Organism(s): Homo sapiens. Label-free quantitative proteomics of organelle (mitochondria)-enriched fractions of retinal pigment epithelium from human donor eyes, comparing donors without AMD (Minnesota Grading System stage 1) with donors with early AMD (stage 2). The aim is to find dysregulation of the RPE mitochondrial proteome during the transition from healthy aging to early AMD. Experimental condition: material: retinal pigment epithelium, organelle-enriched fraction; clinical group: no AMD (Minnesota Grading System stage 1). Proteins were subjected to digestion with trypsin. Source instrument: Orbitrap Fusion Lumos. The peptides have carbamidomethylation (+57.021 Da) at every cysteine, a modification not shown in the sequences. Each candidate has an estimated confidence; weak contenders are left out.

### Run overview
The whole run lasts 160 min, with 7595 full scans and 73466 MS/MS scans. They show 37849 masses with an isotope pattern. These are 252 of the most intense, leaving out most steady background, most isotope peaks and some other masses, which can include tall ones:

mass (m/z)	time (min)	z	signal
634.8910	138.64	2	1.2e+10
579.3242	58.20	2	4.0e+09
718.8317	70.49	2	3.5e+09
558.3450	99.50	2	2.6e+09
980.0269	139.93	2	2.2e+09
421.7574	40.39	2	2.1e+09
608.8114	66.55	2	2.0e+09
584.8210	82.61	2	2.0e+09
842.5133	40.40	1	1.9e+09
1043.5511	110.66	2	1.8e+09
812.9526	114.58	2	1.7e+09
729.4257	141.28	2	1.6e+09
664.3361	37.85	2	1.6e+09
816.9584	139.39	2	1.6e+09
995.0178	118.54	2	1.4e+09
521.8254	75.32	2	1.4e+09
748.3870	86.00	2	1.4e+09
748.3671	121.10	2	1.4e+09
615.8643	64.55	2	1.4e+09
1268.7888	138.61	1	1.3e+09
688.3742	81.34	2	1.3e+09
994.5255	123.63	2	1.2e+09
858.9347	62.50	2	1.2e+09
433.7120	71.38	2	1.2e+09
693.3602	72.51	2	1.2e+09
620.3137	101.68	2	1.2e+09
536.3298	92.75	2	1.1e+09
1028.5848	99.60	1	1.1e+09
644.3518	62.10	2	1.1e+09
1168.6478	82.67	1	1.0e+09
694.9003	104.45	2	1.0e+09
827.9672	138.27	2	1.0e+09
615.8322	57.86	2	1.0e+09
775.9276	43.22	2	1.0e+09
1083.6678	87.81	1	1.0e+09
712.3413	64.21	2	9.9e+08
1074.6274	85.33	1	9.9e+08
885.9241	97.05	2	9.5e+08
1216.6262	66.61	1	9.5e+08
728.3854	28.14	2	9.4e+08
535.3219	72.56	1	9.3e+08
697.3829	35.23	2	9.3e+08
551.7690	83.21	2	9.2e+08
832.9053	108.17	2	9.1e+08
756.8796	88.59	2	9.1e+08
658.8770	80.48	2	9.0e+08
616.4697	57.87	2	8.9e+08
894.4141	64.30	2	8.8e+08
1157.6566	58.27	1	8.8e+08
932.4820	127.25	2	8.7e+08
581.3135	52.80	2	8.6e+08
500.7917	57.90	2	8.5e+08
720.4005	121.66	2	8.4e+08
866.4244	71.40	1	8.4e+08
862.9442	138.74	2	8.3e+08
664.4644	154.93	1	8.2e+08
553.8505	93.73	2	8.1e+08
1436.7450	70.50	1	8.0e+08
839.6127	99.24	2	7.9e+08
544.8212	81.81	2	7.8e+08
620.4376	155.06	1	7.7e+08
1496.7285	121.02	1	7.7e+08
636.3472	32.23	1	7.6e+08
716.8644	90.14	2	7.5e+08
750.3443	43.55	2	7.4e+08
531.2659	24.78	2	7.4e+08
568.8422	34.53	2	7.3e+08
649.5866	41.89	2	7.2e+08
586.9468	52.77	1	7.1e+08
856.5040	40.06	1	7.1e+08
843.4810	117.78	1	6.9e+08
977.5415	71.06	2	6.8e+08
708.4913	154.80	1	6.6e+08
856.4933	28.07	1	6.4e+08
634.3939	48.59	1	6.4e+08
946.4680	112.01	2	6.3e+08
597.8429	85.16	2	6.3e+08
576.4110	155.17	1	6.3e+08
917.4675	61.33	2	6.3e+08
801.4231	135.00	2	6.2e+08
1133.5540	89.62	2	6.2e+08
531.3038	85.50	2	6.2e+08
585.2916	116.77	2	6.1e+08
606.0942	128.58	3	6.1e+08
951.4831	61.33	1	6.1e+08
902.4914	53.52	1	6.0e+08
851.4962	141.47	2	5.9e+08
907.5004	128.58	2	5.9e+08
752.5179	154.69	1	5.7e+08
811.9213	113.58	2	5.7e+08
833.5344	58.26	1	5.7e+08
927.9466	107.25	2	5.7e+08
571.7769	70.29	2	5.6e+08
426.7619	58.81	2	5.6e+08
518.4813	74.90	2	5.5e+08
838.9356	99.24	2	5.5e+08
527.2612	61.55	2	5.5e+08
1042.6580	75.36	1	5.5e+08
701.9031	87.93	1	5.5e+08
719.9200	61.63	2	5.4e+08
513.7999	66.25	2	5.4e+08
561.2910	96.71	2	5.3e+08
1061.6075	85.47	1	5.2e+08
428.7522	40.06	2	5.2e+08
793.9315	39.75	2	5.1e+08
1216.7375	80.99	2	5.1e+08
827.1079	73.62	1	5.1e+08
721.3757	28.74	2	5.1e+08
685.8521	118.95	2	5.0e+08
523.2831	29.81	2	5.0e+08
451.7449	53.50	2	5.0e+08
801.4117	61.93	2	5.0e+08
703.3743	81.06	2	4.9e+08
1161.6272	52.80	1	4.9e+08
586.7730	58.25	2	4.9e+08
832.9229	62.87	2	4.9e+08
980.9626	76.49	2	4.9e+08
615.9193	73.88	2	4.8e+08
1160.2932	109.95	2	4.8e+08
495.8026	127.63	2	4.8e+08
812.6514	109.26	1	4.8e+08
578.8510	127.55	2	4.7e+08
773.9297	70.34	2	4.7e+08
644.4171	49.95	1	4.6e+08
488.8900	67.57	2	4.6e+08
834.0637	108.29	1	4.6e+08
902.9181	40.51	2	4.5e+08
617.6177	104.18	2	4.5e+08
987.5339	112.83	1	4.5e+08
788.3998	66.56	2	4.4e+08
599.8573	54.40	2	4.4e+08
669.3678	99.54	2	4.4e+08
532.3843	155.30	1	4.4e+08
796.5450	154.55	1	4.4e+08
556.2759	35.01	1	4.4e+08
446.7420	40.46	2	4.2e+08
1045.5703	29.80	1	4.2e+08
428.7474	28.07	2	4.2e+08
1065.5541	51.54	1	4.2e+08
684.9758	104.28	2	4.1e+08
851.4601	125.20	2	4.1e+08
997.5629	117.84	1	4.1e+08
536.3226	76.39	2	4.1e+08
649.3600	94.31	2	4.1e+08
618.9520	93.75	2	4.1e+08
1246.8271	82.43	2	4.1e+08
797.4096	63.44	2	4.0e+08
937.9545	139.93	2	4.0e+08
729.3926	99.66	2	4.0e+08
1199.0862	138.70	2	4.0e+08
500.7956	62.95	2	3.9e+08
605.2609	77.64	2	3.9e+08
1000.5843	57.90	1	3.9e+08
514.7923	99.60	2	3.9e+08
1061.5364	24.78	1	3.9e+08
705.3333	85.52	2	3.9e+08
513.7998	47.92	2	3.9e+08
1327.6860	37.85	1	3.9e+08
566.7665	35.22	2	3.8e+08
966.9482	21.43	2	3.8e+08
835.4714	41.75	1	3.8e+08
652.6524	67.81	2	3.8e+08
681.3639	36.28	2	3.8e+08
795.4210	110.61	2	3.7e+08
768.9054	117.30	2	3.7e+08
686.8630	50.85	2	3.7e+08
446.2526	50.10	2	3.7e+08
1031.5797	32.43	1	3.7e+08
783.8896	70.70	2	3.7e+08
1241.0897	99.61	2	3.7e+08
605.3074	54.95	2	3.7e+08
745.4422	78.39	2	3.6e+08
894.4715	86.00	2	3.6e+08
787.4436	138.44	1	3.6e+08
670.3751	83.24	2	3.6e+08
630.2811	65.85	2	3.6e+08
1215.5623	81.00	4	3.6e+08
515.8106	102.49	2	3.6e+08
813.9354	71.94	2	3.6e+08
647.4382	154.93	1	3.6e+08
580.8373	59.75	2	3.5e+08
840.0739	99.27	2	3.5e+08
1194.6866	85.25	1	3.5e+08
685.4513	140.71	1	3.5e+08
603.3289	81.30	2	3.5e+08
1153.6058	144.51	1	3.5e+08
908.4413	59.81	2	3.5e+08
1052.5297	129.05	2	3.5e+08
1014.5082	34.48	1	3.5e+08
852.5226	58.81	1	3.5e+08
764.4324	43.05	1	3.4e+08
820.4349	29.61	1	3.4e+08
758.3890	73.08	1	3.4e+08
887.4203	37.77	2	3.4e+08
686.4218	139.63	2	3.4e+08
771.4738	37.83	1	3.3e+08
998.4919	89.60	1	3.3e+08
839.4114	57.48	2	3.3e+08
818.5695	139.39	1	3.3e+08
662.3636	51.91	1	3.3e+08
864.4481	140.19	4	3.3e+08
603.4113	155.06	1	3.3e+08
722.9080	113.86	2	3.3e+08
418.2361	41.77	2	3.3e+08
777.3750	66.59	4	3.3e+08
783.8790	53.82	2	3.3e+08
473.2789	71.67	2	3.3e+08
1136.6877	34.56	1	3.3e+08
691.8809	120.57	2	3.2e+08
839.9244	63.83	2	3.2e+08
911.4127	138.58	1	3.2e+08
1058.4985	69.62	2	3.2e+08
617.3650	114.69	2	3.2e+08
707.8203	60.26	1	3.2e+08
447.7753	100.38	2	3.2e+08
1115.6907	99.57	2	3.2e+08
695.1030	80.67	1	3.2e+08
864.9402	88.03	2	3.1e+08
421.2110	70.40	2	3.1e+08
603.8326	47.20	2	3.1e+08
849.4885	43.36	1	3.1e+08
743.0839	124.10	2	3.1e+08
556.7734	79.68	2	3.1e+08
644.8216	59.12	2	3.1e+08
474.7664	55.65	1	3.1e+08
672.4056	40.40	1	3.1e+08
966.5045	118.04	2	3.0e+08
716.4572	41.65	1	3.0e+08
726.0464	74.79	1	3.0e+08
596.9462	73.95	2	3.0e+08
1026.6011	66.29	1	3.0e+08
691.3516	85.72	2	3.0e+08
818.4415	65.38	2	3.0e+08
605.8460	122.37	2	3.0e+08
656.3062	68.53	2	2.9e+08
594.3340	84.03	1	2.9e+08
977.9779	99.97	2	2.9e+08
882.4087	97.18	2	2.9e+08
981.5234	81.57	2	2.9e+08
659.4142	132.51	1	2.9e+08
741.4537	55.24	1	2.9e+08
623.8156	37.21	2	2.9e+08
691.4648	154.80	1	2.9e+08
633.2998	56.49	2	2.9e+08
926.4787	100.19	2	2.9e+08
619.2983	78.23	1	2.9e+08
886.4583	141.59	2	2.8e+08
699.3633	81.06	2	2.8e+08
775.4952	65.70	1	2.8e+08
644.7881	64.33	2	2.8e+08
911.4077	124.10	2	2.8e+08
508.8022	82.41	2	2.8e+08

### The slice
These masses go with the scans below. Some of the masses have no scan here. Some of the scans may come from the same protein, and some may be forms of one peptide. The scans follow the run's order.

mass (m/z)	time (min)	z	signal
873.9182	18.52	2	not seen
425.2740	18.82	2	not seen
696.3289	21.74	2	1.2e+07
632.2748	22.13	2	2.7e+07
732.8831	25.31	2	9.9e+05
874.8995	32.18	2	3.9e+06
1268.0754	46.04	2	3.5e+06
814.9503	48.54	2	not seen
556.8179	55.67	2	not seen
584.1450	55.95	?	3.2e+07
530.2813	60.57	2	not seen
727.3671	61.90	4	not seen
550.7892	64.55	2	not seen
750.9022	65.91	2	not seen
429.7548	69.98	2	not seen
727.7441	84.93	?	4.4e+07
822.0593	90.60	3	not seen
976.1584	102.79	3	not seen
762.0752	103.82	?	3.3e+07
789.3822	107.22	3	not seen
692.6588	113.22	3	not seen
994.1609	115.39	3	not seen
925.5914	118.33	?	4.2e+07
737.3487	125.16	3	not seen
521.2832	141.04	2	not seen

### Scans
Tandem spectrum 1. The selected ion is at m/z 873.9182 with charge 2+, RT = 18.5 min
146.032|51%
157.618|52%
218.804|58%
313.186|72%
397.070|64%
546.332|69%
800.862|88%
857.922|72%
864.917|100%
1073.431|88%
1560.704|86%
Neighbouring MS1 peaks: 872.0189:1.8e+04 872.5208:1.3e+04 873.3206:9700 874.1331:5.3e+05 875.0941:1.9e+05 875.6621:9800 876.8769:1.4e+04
Interpretation: RPMEEDGEEKSPSKK
Est. probability: 0.60
Runners-up: other (0.40)
Fragment annotation: 313.186 int KSP, 546.332 y5, 800.862 b14++, 864.917 prec-H2O++, 1073.431 b9

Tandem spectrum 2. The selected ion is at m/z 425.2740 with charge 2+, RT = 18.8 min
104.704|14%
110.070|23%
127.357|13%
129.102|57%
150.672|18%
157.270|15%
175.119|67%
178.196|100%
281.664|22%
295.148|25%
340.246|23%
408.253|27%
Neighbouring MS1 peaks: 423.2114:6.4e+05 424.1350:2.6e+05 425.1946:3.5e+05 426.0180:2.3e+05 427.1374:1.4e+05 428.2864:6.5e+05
Interpretation: KPPRPVR
Est. probability: 0.60
Runners-up: other (0.40)
Fragment annotation: 175.119 y1

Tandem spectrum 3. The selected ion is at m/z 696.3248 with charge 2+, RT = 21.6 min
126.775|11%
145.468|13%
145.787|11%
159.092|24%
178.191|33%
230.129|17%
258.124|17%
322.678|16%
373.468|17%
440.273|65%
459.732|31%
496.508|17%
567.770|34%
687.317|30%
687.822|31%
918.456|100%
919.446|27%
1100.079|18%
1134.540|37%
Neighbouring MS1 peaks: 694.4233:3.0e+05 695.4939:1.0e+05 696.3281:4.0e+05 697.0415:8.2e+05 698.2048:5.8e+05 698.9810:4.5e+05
Interpretation: WASEPEHDHRK
Est. probability: 0.90
Fragment annotation: 159.092 immonium W, 230.129 a2, 258.124 b2, 440.273 y3, 459.732 y7++, 567.770 y9++, 687.317 prec-H2O++, 687.822 prec-H2O++ 13C, 918.456 y7, 1134.540 y9

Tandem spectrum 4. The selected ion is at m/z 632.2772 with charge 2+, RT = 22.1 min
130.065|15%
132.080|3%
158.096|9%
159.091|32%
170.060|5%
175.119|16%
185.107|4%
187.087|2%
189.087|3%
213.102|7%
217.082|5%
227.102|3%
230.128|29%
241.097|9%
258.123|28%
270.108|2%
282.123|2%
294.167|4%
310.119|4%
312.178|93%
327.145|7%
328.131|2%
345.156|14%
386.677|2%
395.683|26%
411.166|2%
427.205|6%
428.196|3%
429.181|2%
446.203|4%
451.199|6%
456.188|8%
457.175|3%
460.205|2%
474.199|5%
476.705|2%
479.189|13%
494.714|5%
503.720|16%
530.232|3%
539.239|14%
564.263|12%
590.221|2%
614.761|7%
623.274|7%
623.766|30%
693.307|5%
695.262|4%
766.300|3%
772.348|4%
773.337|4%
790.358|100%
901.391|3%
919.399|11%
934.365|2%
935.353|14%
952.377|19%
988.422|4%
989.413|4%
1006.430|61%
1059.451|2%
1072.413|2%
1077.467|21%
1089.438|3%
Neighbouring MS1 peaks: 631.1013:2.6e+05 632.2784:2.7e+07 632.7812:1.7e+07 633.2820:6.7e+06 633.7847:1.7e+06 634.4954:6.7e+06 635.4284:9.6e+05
Against scan 3, this peptide measures about 128.10 Da lighter. The peaks in common include that scan's b2. Shifted by that mass, divided by the ion's charge: scan 3's y3 to 312.178 (y2 here), y7 to 790.358 (y6 here), y7++ to 395.683 (y6++ here), y9 to 1006.430 (y8 here), y9++ to 503.720 (y8++ here).
Interpretation: WASEPEHDHR
Est. probability: 0.99
Fragment annotation: 159.091 immonium W, 175.119 y1, 189.087 int SE-CO, 217.082 int SE, 227.102 int EP, 230.128 a2, 258.123 b2, 294.167 y2-H2O, 312.178 y2, 327.145 b3-H2O, 345.156 b3, 386.677 y6-H2O++, 395.683 y6++, 427.205 y3, 446.203 a4, 451.199 y7-H2O++, 456.188 b4-H2O, 460.205 y7++, 474.199 b4, 479.189 int PEHD, 494.714 y8-H2O++, 503.720 y8++, 530.232 y9-H2O++, 539.239 y9++, 564.263 y4, 623.274 prec-H2O++, 623.766 prec-NH3++, 693.307 y5, 772.348 y6-H2O, 773.337 y6-NH3, 790.358 y6, 901.391 y7-H2O, 919.399 y7, 934.365 b8-H2O, 952.377 b8, 988.422 y8-H2O, 989.413 y8-NH3, 1006.430 y8, 1059.451 y9-H2O, 1077.467 y9, 1089.438 b9

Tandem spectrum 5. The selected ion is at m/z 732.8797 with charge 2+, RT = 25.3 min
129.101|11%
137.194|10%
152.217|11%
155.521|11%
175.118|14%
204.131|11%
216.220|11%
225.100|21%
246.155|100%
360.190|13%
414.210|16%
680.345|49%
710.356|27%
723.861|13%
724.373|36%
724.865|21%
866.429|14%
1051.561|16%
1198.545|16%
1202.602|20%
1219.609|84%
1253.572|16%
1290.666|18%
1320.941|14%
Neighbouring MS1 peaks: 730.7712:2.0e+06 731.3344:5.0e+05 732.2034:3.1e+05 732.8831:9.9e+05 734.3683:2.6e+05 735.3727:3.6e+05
Interpretation: RQEPAQPPISDAR
Est. probability: 0.90
Fragment annotation: 175.118 y1, 246.155 y2, 414.210 b3, 710.356 b6, 724.373 prec-NH3++, 866.429 y8-NH3, 1051.561 y10, 1202.602 b11-NH3, 1219.609 b11, 1290.666 b12

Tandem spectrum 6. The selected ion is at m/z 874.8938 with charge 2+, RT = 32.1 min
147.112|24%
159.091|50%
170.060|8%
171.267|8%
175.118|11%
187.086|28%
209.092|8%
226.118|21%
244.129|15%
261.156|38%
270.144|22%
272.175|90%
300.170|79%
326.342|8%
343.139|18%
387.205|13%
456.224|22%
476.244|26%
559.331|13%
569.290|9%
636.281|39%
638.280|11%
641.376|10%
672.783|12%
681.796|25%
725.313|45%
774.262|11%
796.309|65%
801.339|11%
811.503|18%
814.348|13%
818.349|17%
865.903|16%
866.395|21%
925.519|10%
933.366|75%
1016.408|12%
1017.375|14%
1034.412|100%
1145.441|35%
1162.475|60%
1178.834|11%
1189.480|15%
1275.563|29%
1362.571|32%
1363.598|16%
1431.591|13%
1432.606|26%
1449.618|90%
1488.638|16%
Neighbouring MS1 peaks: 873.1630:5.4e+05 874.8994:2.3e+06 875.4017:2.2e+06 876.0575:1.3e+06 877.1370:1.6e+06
Interpretation: LWSSLQTHCCSQNK
Est. probability: 0.99
Fragment annotation: 147.112 y1, 159.091 immonium W, 244.129 y2-NH3, 261.156 y2, 272.175 a2, 300.170 b2, 387.205 b3, 456.224 b4-H2O, 476.244 y4, 636.281 y5, 638.280 y10++, 672.783 y11-H2O++, 681.796 y11++, 725.313 y12++, 796.309 y6, 818.349 y13++, 865.903 prec-H2O++, 866.395 prec-NH3++, 933.366 y7, 1016.408 y8-H2O, 1017.375 y8-NH3, 1034.412 y8, 1145.441 y9-NH3, 1162.475 y9, 1275.563 y10, 1362.571 y11, 1431.591 y12-H2O, 1432.606 y12-NH3, 1449.618 y12, 1488.638 b12

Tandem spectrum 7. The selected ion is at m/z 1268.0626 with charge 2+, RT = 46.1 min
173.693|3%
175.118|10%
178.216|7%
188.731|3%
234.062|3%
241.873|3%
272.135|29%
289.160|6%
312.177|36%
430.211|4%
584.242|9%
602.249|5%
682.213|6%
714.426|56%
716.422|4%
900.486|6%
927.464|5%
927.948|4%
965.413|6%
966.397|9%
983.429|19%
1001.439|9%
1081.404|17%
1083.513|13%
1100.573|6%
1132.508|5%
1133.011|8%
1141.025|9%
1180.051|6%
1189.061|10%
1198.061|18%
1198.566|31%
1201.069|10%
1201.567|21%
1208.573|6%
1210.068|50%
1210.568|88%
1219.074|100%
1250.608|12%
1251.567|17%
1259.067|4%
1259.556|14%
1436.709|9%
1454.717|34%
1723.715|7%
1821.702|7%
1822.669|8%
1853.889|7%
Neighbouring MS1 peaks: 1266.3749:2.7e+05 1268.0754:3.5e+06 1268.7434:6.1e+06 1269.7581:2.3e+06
Interpretation: RDS(ph)AGDRAGDAPGEAEADGAGLQLR
Est. probability: 0.85
Runners-up: other (0.15)
Fragment annotation: 175.118 y1, 272.135 b2, 584.242 b6-H3PO4, 682.213 b6, 714.426 y7, 900.486 y9, 927.464 y19++, 983.429 b10-H3PO4, 1081.404 b10, 1083.513 y23-H3PO4++, 1100.573 y11, 1132.508 y23++, 1133.011 y23++ 13C, 1141.025 y24-H3PO4++, 1219.074 prec-H3PO4++, 1259.067 prec-H2O++, 1259.556 prec-NH3++, 1436.709 y15-H2O, 1454.717 y15, 1723.715 b18-H3PO4, 1821.702 b18, 1853.889 y19

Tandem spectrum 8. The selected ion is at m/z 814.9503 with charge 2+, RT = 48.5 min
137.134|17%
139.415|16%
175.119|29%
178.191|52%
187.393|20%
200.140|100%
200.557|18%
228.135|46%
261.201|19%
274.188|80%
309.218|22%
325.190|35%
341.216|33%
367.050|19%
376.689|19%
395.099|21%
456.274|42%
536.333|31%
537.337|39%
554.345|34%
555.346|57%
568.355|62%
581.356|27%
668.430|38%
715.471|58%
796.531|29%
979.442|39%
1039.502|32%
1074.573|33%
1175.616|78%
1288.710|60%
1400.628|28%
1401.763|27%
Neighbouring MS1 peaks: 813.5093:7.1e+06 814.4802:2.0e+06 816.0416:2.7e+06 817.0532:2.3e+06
Interpretation: NILLTNEQLESARK
Est. probability: 0.90
Fragment annotation: 200.140 a2, 228.135 b2, 341.216 b3, 537.337 b5-H2O, 555.346 b5, 1074.573 y9, 1175.616 y10, 1288.710 y11, 1401.763 y12

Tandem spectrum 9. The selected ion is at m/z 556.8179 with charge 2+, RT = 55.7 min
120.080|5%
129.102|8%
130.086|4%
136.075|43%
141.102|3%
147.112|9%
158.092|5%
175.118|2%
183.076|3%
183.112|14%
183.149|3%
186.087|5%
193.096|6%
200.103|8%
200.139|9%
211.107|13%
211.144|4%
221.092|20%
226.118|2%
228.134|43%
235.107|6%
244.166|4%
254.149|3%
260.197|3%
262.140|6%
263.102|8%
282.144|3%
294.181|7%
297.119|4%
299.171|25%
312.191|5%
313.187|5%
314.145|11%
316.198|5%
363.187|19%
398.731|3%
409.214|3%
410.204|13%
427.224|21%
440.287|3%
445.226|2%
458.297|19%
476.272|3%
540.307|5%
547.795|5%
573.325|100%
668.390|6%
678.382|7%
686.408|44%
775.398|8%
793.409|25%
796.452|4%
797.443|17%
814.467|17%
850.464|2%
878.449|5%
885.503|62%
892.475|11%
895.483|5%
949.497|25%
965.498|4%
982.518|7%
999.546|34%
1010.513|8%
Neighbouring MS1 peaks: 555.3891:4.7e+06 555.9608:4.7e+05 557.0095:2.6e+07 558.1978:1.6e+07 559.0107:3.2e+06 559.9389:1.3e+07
Interpretation: INAQLPLTDK
Est. probability: 0.99
Fragment annotation: 129.102 y1-H2O, 130.086 y1-NH3, 147.112 y1, 158.092 int NA-CO, 183.149 int LP-CO, 186.087 int NA, 200.103 int AQ, 200.139 a2, 211.107 b2-NH3, 211.144 int LP, 228.134 b2, 262.140 y2, 282.144 b3-NH3, 294.181 int PLT-H2O, 299.171 b3, 312.191 int PLT, 313.187 int AQL, 314.145 int NAQ, 363.187 y3, 398.731 y7-H2O++, 409.214 b4-H2O, 410.204 b4-NH3, 476.272 y4, 573.325 y5, 686.408 y6, 796.452 y7-H2O, 797.443 y7-NH3, 814.467 y7, 885.503 y8, 949.497 b9-NH3, 982.518 y9-NH3, 999.546 y9

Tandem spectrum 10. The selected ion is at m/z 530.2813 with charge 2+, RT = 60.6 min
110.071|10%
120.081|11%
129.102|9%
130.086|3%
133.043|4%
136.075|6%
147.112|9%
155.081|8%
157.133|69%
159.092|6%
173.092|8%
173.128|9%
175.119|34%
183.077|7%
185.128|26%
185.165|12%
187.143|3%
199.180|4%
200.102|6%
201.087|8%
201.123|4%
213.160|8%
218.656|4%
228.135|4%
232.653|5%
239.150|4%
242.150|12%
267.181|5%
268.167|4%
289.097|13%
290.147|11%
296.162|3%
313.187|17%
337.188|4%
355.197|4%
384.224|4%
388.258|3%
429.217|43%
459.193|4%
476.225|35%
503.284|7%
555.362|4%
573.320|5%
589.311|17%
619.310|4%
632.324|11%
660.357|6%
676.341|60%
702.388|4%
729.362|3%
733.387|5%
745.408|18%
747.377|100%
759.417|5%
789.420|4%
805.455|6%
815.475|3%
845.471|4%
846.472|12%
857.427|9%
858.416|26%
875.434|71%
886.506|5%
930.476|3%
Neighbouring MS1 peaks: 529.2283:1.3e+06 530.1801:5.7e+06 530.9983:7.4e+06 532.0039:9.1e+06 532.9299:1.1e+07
Interpretation: ALQASLWDR
Est. probability: 0.99
Fragment annotation: 157.133 a2, 159.092 immonium W, 173.128 int SL-CO, 175.119 y1, 185.128 b2, 200.102 int QA, 201.123 int SL, 242.150 int LQ, 290.147 y2, 296.162 b3-NH3, 313.187 b3, 384.224 b4, 429.217 y7-H2O++, 476.225 y3, 589.311 y4, 676.341 y5, 729.362 y6-H2O, 747.377 y6, 857.427 y7-H2O, 858.416 y7-NH3, 875.434 y7

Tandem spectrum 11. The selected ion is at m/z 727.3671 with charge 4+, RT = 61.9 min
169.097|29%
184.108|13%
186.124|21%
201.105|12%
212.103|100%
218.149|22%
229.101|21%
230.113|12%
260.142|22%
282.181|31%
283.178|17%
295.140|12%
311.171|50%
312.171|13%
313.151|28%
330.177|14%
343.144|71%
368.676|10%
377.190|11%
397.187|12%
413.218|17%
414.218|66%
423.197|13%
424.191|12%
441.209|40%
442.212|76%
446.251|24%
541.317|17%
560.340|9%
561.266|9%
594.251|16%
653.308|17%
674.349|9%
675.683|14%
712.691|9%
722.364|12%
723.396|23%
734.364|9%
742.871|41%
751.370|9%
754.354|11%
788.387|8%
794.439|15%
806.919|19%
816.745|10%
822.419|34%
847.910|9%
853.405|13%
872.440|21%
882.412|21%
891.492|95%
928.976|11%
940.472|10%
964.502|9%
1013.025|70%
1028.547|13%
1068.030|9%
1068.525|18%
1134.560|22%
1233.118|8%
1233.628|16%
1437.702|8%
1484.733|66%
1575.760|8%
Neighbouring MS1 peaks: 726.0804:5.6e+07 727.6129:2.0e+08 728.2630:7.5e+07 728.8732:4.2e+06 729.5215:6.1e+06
Interpretation: MPNVPNTQPAIMKPTEEHPAYTQIAK
Est. probability: 0.99
Fragment annotation: 169.097 int PA, 184.108 int PN-CO, 201.105 a2, 212.103 int PN, 218.149 y2, 229.101 b2, 230.113 int TQ, 260.142 int MK, 282.181 int PAI, 295.140 int PNT-H2O, 311.171 int PNV, 313.151 int PNT, 343.144 b3, 413.218 int PAIM, 414.218 a4, 441.209 int PNTQ, 442.212 b4, 446.251 y8++, 541.317 int PAIMK, 560.340 y5, 561.266 int PAYTQ, 594.251 int PTEEH, 653.308 b6, 674.349 int PAYTQI, 675.683 y18+++, 723.396 y6, 734.364 y13-NH3++, 742.871 y13++, 754.354 b7, 794.439 y7, 806.919 y14++, 822.419 y22+++, 872.440 y15++, 882.412 b8, 891.492 y8, 928.976 y16++, 964.502 y17++, 1013.025 y18++, 1028.547 y9, 1233.118 y22++, 1233.628 y22++ 13C, 1484.733 y13

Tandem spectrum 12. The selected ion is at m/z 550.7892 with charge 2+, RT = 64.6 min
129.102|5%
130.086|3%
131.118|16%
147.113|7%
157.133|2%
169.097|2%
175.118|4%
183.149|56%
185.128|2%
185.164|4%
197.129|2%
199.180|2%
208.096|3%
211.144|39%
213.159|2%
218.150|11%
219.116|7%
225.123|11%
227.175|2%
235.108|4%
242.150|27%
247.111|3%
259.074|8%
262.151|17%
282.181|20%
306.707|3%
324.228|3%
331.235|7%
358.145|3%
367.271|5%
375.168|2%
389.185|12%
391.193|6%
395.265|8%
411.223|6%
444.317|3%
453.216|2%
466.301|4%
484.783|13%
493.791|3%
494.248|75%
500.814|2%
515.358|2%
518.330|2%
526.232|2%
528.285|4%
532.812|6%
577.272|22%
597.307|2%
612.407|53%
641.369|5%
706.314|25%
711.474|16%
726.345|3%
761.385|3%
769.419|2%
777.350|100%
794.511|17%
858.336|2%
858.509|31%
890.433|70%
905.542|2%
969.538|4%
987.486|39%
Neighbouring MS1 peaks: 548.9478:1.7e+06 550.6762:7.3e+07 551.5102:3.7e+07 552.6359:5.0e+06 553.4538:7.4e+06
Interpretation: IPLAEWESR
Est. probability: 0.99
Fragment annotation: 157.133 int LA-CO, 175.118 y1, 183.149 a2, 185.128 int LA, 211.144 b2, 262.151 y2, 282.181 int PLA, 324.228 b3, 367.271 a4, 391.193 y3, 395.265 b4, 411.223 int PLAE, 494.248 y8++, 577.272 y4, 706.314 y5, 726.345 int PLAEWE, 777.350 y6, 890.433 y7, 987.486 y8

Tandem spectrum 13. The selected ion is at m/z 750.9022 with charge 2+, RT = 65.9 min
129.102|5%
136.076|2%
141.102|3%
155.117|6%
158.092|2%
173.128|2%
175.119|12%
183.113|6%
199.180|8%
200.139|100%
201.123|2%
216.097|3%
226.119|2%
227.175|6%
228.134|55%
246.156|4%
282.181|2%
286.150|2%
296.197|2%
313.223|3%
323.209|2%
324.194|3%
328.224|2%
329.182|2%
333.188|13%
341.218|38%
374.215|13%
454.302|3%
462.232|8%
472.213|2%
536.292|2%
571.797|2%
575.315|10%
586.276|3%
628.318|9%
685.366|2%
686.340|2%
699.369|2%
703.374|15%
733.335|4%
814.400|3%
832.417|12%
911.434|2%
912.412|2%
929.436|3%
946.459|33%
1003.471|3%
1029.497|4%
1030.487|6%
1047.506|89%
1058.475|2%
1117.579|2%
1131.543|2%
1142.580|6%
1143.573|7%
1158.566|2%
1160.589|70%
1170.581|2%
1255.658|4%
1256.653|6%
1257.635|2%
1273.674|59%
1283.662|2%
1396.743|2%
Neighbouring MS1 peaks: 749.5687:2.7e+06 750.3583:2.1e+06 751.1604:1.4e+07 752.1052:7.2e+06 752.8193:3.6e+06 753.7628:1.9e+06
Relative to scan 8, this peptide measures about 128.10 Da lighter. Shared peaks include scan 8's b2 and b3. Moved by the same mass: scan 8's y9 to 946.459 (y8 here), y10 to 1047.506 (y9 here), y11 to 1160.589 (y10 here), y12 to 1273.674 (y11 here).
Interpretation: NILLTNEQLESAR
Est. probability: 0.99
Fragment annotation: 158.092 y1-NH3, 175.119 y1, 199.180 int IL-CO, 200.139 a2, 216.097 int TN, 227.175 int IL, 228.134 b2, 246.156 y2, 313.223 a3, 323.209 b3-H2O, 324.194 b3-NH3, 328.224 int LLT, 329.182 int LTN, 333.188 y3, 341.218 b3, 454.302 b4, 462.232 y4, 571.797 y10-H2O++, 575.315 y5, 685.366 y6-H2O, 686.340 y6-NH3, 703.374 y6, 814.400 y7-H2O, 832.417 y7, 929.436 y8-NH3, 946.459 y8, 1029.497 y9-H2O, 1030.487 y9-NH3, 1047.506 y9, 1142.580 y10-H2O, 1143.573 y10-NH3, 1160.589 y10, 1255.658 b11, 1256.653 y11-NH3, 1273.674 y11

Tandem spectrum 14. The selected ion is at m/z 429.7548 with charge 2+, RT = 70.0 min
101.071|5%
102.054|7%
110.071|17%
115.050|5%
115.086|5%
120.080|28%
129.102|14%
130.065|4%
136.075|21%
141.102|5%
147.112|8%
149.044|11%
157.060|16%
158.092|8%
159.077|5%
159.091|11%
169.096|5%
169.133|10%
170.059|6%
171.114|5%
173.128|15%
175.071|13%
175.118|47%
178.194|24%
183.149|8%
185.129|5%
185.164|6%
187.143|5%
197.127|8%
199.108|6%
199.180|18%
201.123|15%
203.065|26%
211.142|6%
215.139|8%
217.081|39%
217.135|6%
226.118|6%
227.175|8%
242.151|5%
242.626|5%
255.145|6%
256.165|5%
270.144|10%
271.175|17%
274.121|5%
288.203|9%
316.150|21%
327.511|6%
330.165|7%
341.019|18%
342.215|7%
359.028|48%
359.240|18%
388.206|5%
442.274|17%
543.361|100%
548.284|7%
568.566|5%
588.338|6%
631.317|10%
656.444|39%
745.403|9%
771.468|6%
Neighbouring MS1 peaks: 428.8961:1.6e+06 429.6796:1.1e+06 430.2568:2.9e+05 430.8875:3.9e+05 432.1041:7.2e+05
Interpretation: SDLLAAIR
Est. probability: 0.99
Fragment annotation: 158.092 y1-NH3, 175.071 a2, 175.118 y1, 203.065 b2, 256.165 int LAA, 271.175 y2-NH3, 288.203 y2, 316.150 b3, 342.215 y3-NH3, 359.240 y3, 543.361 y5, 656.444 y6, 771.468 y7

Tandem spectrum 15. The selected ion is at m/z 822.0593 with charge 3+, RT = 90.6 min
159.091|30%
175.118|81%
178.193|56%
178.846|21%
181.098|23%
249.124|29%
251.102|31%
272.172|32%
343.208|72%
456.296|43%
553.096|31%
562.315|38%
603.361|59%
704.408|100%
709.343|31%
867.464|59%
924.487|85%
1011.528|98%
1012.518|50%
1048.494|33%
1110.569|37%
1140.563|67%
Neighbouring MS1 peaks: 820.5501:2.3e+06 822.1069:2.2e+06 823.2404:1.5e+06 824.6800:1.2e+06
Interpretation: YSETLKPDNFEESGYTFIAPR
Est. probability: 0.99
Fragment annotation: 175.118 y1, 249.124 int TF, 251.102 b2, 272.172 y2, 343.208 y3, 456.296 y4, 603.361 y5, 704.408 y6, 867.464 y7, 924.487 y8, 1011.528 y9, 1048.494 b9, 1140.563 y10

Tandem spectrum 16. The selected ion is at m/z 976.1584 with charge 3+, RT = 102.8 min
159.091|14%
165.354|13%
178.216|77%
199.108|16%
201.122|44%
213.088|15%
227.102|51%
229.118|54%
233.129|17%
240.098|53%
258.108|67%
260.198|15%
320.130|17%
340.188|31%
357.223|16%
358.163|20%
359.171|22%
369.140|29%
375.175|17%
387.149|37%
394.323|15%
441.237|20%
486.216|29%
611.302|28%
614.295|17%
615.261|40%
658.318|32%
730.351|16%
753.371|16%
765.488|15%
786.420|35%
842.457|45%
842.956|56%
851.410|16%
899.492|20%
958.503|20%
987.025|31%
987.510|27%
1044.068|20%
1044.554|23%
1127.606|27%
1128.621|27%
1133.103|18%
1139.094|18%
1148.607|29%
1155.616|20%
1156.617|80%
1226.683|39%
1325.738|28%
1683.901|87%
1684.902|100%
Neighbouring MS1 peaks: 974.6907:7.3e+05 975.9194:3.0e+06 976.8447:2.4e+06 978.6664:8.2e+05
Interpretation: VEEQEPELTSTPNFVVEVIKND(-h2o)DGKK
Est. probability: 0.20
Runners-up: VEEQEPELTSTPNFVVEVIKNDD(-h2o)GKK (0.20); other (0.60)
The peaks do not settle the modification site.
Fragment annotation under the best match: 201.122 a2, 229.118 b2, 340.188 int PEL, 358.163 b3, 359.171 int PNF, 369.140 int EEQ-H2O, 387.149 int EEQ, 441.237 y8-H2O++, 486.216 b4, 615.261 b5, 658.318 y6, 786.420 y7, 842.457 y15++, 842.956 y15++ 13C, 899.492 y8, 987.025 y18++, 1127.606 y10, 1156.617 y21++, 1226.683 y11, 1325.738 y12, 1683.901 y15, 1684.902 y15 13C

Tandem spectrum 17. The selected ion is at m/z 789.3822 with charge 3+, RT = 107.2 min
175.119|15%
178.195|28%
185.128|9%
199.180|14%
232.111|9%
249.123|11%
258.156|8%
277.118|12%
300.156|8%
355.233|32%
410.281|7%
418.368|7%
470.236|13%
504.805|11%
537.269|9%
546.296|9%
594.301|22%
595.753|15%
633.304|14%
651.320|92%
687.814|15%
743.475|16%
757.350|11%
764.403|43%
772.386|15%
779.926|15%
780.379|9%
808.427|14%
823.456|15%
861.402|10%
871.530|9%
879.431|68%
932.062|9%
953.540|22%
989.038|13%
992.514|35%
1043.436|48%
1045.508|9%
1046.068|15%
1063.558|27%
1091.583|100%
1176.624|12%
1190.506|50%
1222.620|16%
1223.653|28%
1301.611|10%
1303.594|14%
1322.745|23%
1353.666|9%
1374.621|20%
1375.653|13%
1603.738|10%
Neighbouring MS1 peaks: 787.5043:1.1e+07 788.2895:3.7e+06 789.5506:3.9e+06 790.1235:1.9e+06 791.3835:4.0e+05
Interpretation: RTPDGTENGDFLALDLGGTNFR
Est. probability: 0.99
Fragment annotation: 175.119 y1, 185.128 int LA, 258.156 b2, 300.156 int ALD, 470.236 b4, 537.269 y4, 594.301 y5, 595.753 b11++, 633.304 y6-H2O, 651.320 y6, 687.814 b13++, 757.350 b7, 764.403 y7, 861.402 y16-NH3++, 879.431 y8, 992.514 y9, 1043.436 b10, 1063.558 y10, 1176.624 y11, 1190.506 b11, 1303.594 b12, 1374.621 b13

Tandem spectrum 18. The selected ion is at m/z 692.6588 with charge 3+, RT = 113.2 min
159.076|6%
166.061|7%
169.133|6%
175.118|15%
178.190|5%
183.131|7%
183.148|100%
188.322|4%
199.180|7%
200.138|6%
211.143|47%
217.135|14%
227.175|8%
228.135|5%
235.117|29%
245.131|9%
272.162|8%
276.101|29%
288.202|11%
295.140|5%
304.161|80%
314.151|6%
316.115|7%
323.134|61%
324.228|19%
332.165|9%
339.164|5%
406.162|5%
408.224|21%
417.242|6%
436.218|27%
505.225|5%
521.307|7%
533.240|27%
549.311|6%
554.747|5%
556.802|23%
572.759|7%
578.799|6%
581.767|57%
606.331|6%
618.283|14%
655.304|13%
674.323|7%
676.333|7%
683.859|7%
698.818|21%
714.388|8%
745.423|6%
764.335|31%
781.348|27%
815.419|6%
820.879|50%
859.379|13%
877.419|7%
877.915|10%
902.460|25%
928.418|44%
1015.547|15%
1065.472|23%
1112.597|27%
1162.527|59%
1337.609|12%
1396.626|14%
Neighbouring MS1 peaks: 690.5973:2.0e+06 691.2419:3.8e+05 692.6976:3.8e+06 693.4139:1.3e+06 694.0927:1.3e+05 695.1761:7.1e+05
Interpretation: N(-nh3)GAPIIMSFPHFYQADER
Est. probability: 0.70
Runners-up: other (0.30)
Fragment annotation: 175.118 y1, 183.148 int PI-CO, 199.180 int II-CO, 211.143 int PI, 217.135 int IM-CO, 227.175 int II, 235.117 int PH, 245.131 int IM, 295.140 a4, 304.161 y2, 314.151 int IMS-H2O, 316.115 int ADE, 323.134 b4, 324.228 int PII, 332.165 int IMS, 408.224 a5, 436.218 b5, 533.240 y8++, 572.759 y9-H2O++, 581.767 y9++, 618.283 y5, 655.304 y10++, 698.818 y11++, 764.335 y12++, 781.348 y6, 820.879 y13++, 877.419 y14++, 877.915 y14++ 13C, 928.418 y7, 1065.472 y8, 1162.527 y9, 1396.626 y11

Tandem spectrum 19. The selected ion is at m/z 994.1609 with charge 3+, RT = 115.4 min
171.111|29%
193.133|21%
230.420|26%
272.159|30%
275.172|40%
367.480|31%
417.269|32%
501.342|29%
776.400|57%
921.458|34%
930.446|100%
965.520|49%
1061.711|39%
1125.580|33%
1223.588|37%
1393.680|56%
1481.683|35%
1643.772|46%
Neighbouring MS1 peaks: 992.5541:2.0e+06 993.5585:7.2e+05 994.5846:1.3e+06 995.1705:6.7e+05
Interpretation: IGTYTGPLQHGIVYSGGSSDTICDLLGAK
Est. probability: 0.90
Fragment annotation: 171.111 b2, 272.159 b3, 275.172 y3, 501.342 y5, 776.400 y7, 1125.580 b11, 1393.680 y14, 1643.772 y16

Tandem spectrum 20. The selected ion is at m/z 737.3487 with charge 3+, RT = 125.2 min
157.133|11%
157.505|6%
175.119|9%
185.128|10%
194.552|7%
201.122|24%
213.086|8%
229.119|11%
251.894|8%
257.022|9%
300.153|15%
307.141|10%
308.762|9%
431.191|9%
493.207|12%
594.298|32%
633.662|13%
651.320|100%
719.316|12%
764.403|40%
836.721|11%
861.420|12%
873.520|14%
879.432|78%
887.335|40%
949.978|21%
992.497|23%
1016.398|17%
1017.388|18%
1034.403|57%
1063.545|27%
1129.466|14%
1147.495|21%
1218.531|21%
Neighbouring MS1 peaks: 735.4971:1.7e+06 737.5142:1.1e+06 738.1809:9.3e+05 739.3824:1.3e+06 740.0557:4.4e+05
Compared with scan 17, this peptide measures about 156.10 Da lighter. Shared peaks include scan 17's y1, y5, y6, y7, y8 and y10. Moved by the same mass: that scan's b10 to 887.335 (b9 here), b11 to 1034.403 (b10 here), b12 to 1147.495 (b11 here), b13 to 1218.531 (b12 here).
Interpretation: TPDGTENGDFLALDLGGTNFR
Est. probability: 0.90
Fragment annotation: 157.133 int LA-CO, 175.119 y1, 185.128 int LA, 201.122 int LD-CO, 213.086 int PD, 229.119 int LD, 300.153 int ALD, 594.298 y5, 651.320 y6, 764.403 y7, 861.420 y8-H2O, 879.432 y8, 887.335 b9, 1016.398 b10-H2O, 1034.403 b10, 1063.545 y10, 1147.495 b11, 1218.531 b12

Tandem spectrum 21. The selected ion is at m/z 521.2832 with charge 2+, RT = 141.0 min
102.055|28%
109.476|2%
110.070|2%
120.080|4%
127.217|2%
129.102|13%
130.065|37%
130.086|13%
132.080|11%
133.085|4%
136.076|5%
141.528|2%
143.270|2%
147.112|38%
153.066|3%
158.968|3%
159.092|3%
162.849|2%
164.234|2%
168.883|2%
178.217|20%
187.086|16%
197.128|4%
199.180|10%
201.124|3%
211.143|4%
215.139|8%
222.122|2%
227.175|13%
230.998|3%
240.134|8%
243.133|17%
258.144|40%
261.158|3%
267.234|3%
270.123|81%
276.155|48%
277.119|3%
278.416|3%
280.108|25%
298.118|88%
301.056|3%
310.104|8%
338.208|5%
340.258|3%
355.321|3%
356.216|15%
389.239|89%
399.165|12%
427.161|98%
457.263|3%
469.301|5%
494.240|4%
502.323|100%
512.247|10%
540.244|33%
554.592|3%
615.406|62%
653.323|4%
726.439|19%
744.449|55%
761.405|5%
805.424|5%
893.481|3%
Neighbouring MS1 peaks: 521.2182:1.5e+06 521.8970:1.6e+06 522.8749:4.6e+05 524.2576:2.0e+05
Interpretation: (pyro)-QWELLLEK
Est. probability: 0.99
Fragment annotation: 102.055 immonium E, 129.102 y1-H2O, 130.086 y1-NH3, 147.112 y1, 159.092 immonium W, 199.180 int LL-CO, 215.139 int EL-CO, 227.175 int LL, 243.133 int EL, 258.144 y2-H2O, 270.123 a2, 276.155 y2, 280.108 b2-H2O, 298.118 b2, 338.208 int ELL-H2O, 340.258 int LLL, 356.216 int ELL, 389.239 y3, 399.165 a3, 427.161 b3, 469.301 int ELLL, 502.323 y4, 512.247 a4, 540.244 b4, 615.406 y5, 653.323 b5, 726.439 y6-H2O, 744.449 y6

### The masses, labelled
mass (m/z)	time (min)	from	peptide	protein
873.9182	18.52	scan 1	RPMEEDGEEKSPSKK (uncertain)	ILF3, if the peptide is right
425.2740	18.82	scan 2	KPPRPVR (uncertain)	ITIH4, if the peptide is right
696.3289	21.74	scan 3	WASEPEHDHRK	CYC1
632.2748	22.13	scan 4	WASEPEHDHR	CYC1
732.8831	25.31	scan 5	RQEPAQPPISDAR	WASF3
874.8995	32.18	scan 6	LWSSLQTHCCSQNK	CTSA
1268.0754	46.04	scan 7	RDS(ph)AGDRAGDAPGEAEADGAGLQLR	SLC16A8
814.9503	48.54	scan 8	NILLTNEQLESARK	SFXN1
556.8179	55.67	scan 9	INAQLPLTDK	DCAKD
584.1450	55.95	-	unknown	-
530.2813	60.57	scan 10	ALQASLWDR	RHBDD1
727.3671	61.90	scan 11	MPNVPNTQPAIMKPTEEHPAYTQIAK	SCAMP1
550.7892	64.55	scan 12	IPLAEWESR	UQCRC1
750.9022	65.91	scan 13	NILLTNEQLESAR	SFXN1
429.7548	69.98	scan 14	SDLLAAIR	WASF3
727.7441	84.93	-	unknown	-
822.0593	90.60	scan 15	YSETLKPDNFEESGYTFIAPR	CACNA2D1
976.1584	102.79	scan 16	VEEQEPELTSTPNFVVEVIKND(-h2o)DGKK (only a guess)	C1QBP, if the peptide is right
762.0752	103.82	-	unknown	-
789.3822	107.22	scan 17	RTPDGTENGDFLALDLGGTNFR	HK1
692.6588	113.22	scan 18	N(-nh3)GAPIIMSFPHFYQADER (uncertain)	SCARB2, if the peptide is right
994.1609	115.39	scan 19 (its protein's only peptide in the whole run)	IGTYTGPLQHGIVYSGGSSDTICDLLGAK	NT5C2 (rests on one peptide)
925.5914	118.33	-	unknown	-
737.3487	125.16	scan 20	TPDGTENGDFLALDLGGTNFR	HK1
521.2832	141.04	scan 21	(pyro)-QWELLLEK	SPTAN1

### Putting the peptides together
- Scans 3 and 4: 2 peptides of Cytochrome c1, heme protein, mitochondrial (CYC1, P08574). These scans cover residues 276-286 of its 325 residues.
- Scans 5 and 14: 2 peptides of Actin-binding protein WASF3 (WASF3, Q9UPY6). These scans cover residues 429-449 of its 502 residues.
- Scans 8 and 13: 2 peptides of Sideroflexin-1 (SFXN1, Q9H9B4). These scans cover residues 36-49 of its 322 residues.
- Scans 17 and 20: 2 peptides of Hexokinase-1 (HK1, P19367). These scans cover residues 518-539 of its 917 residues.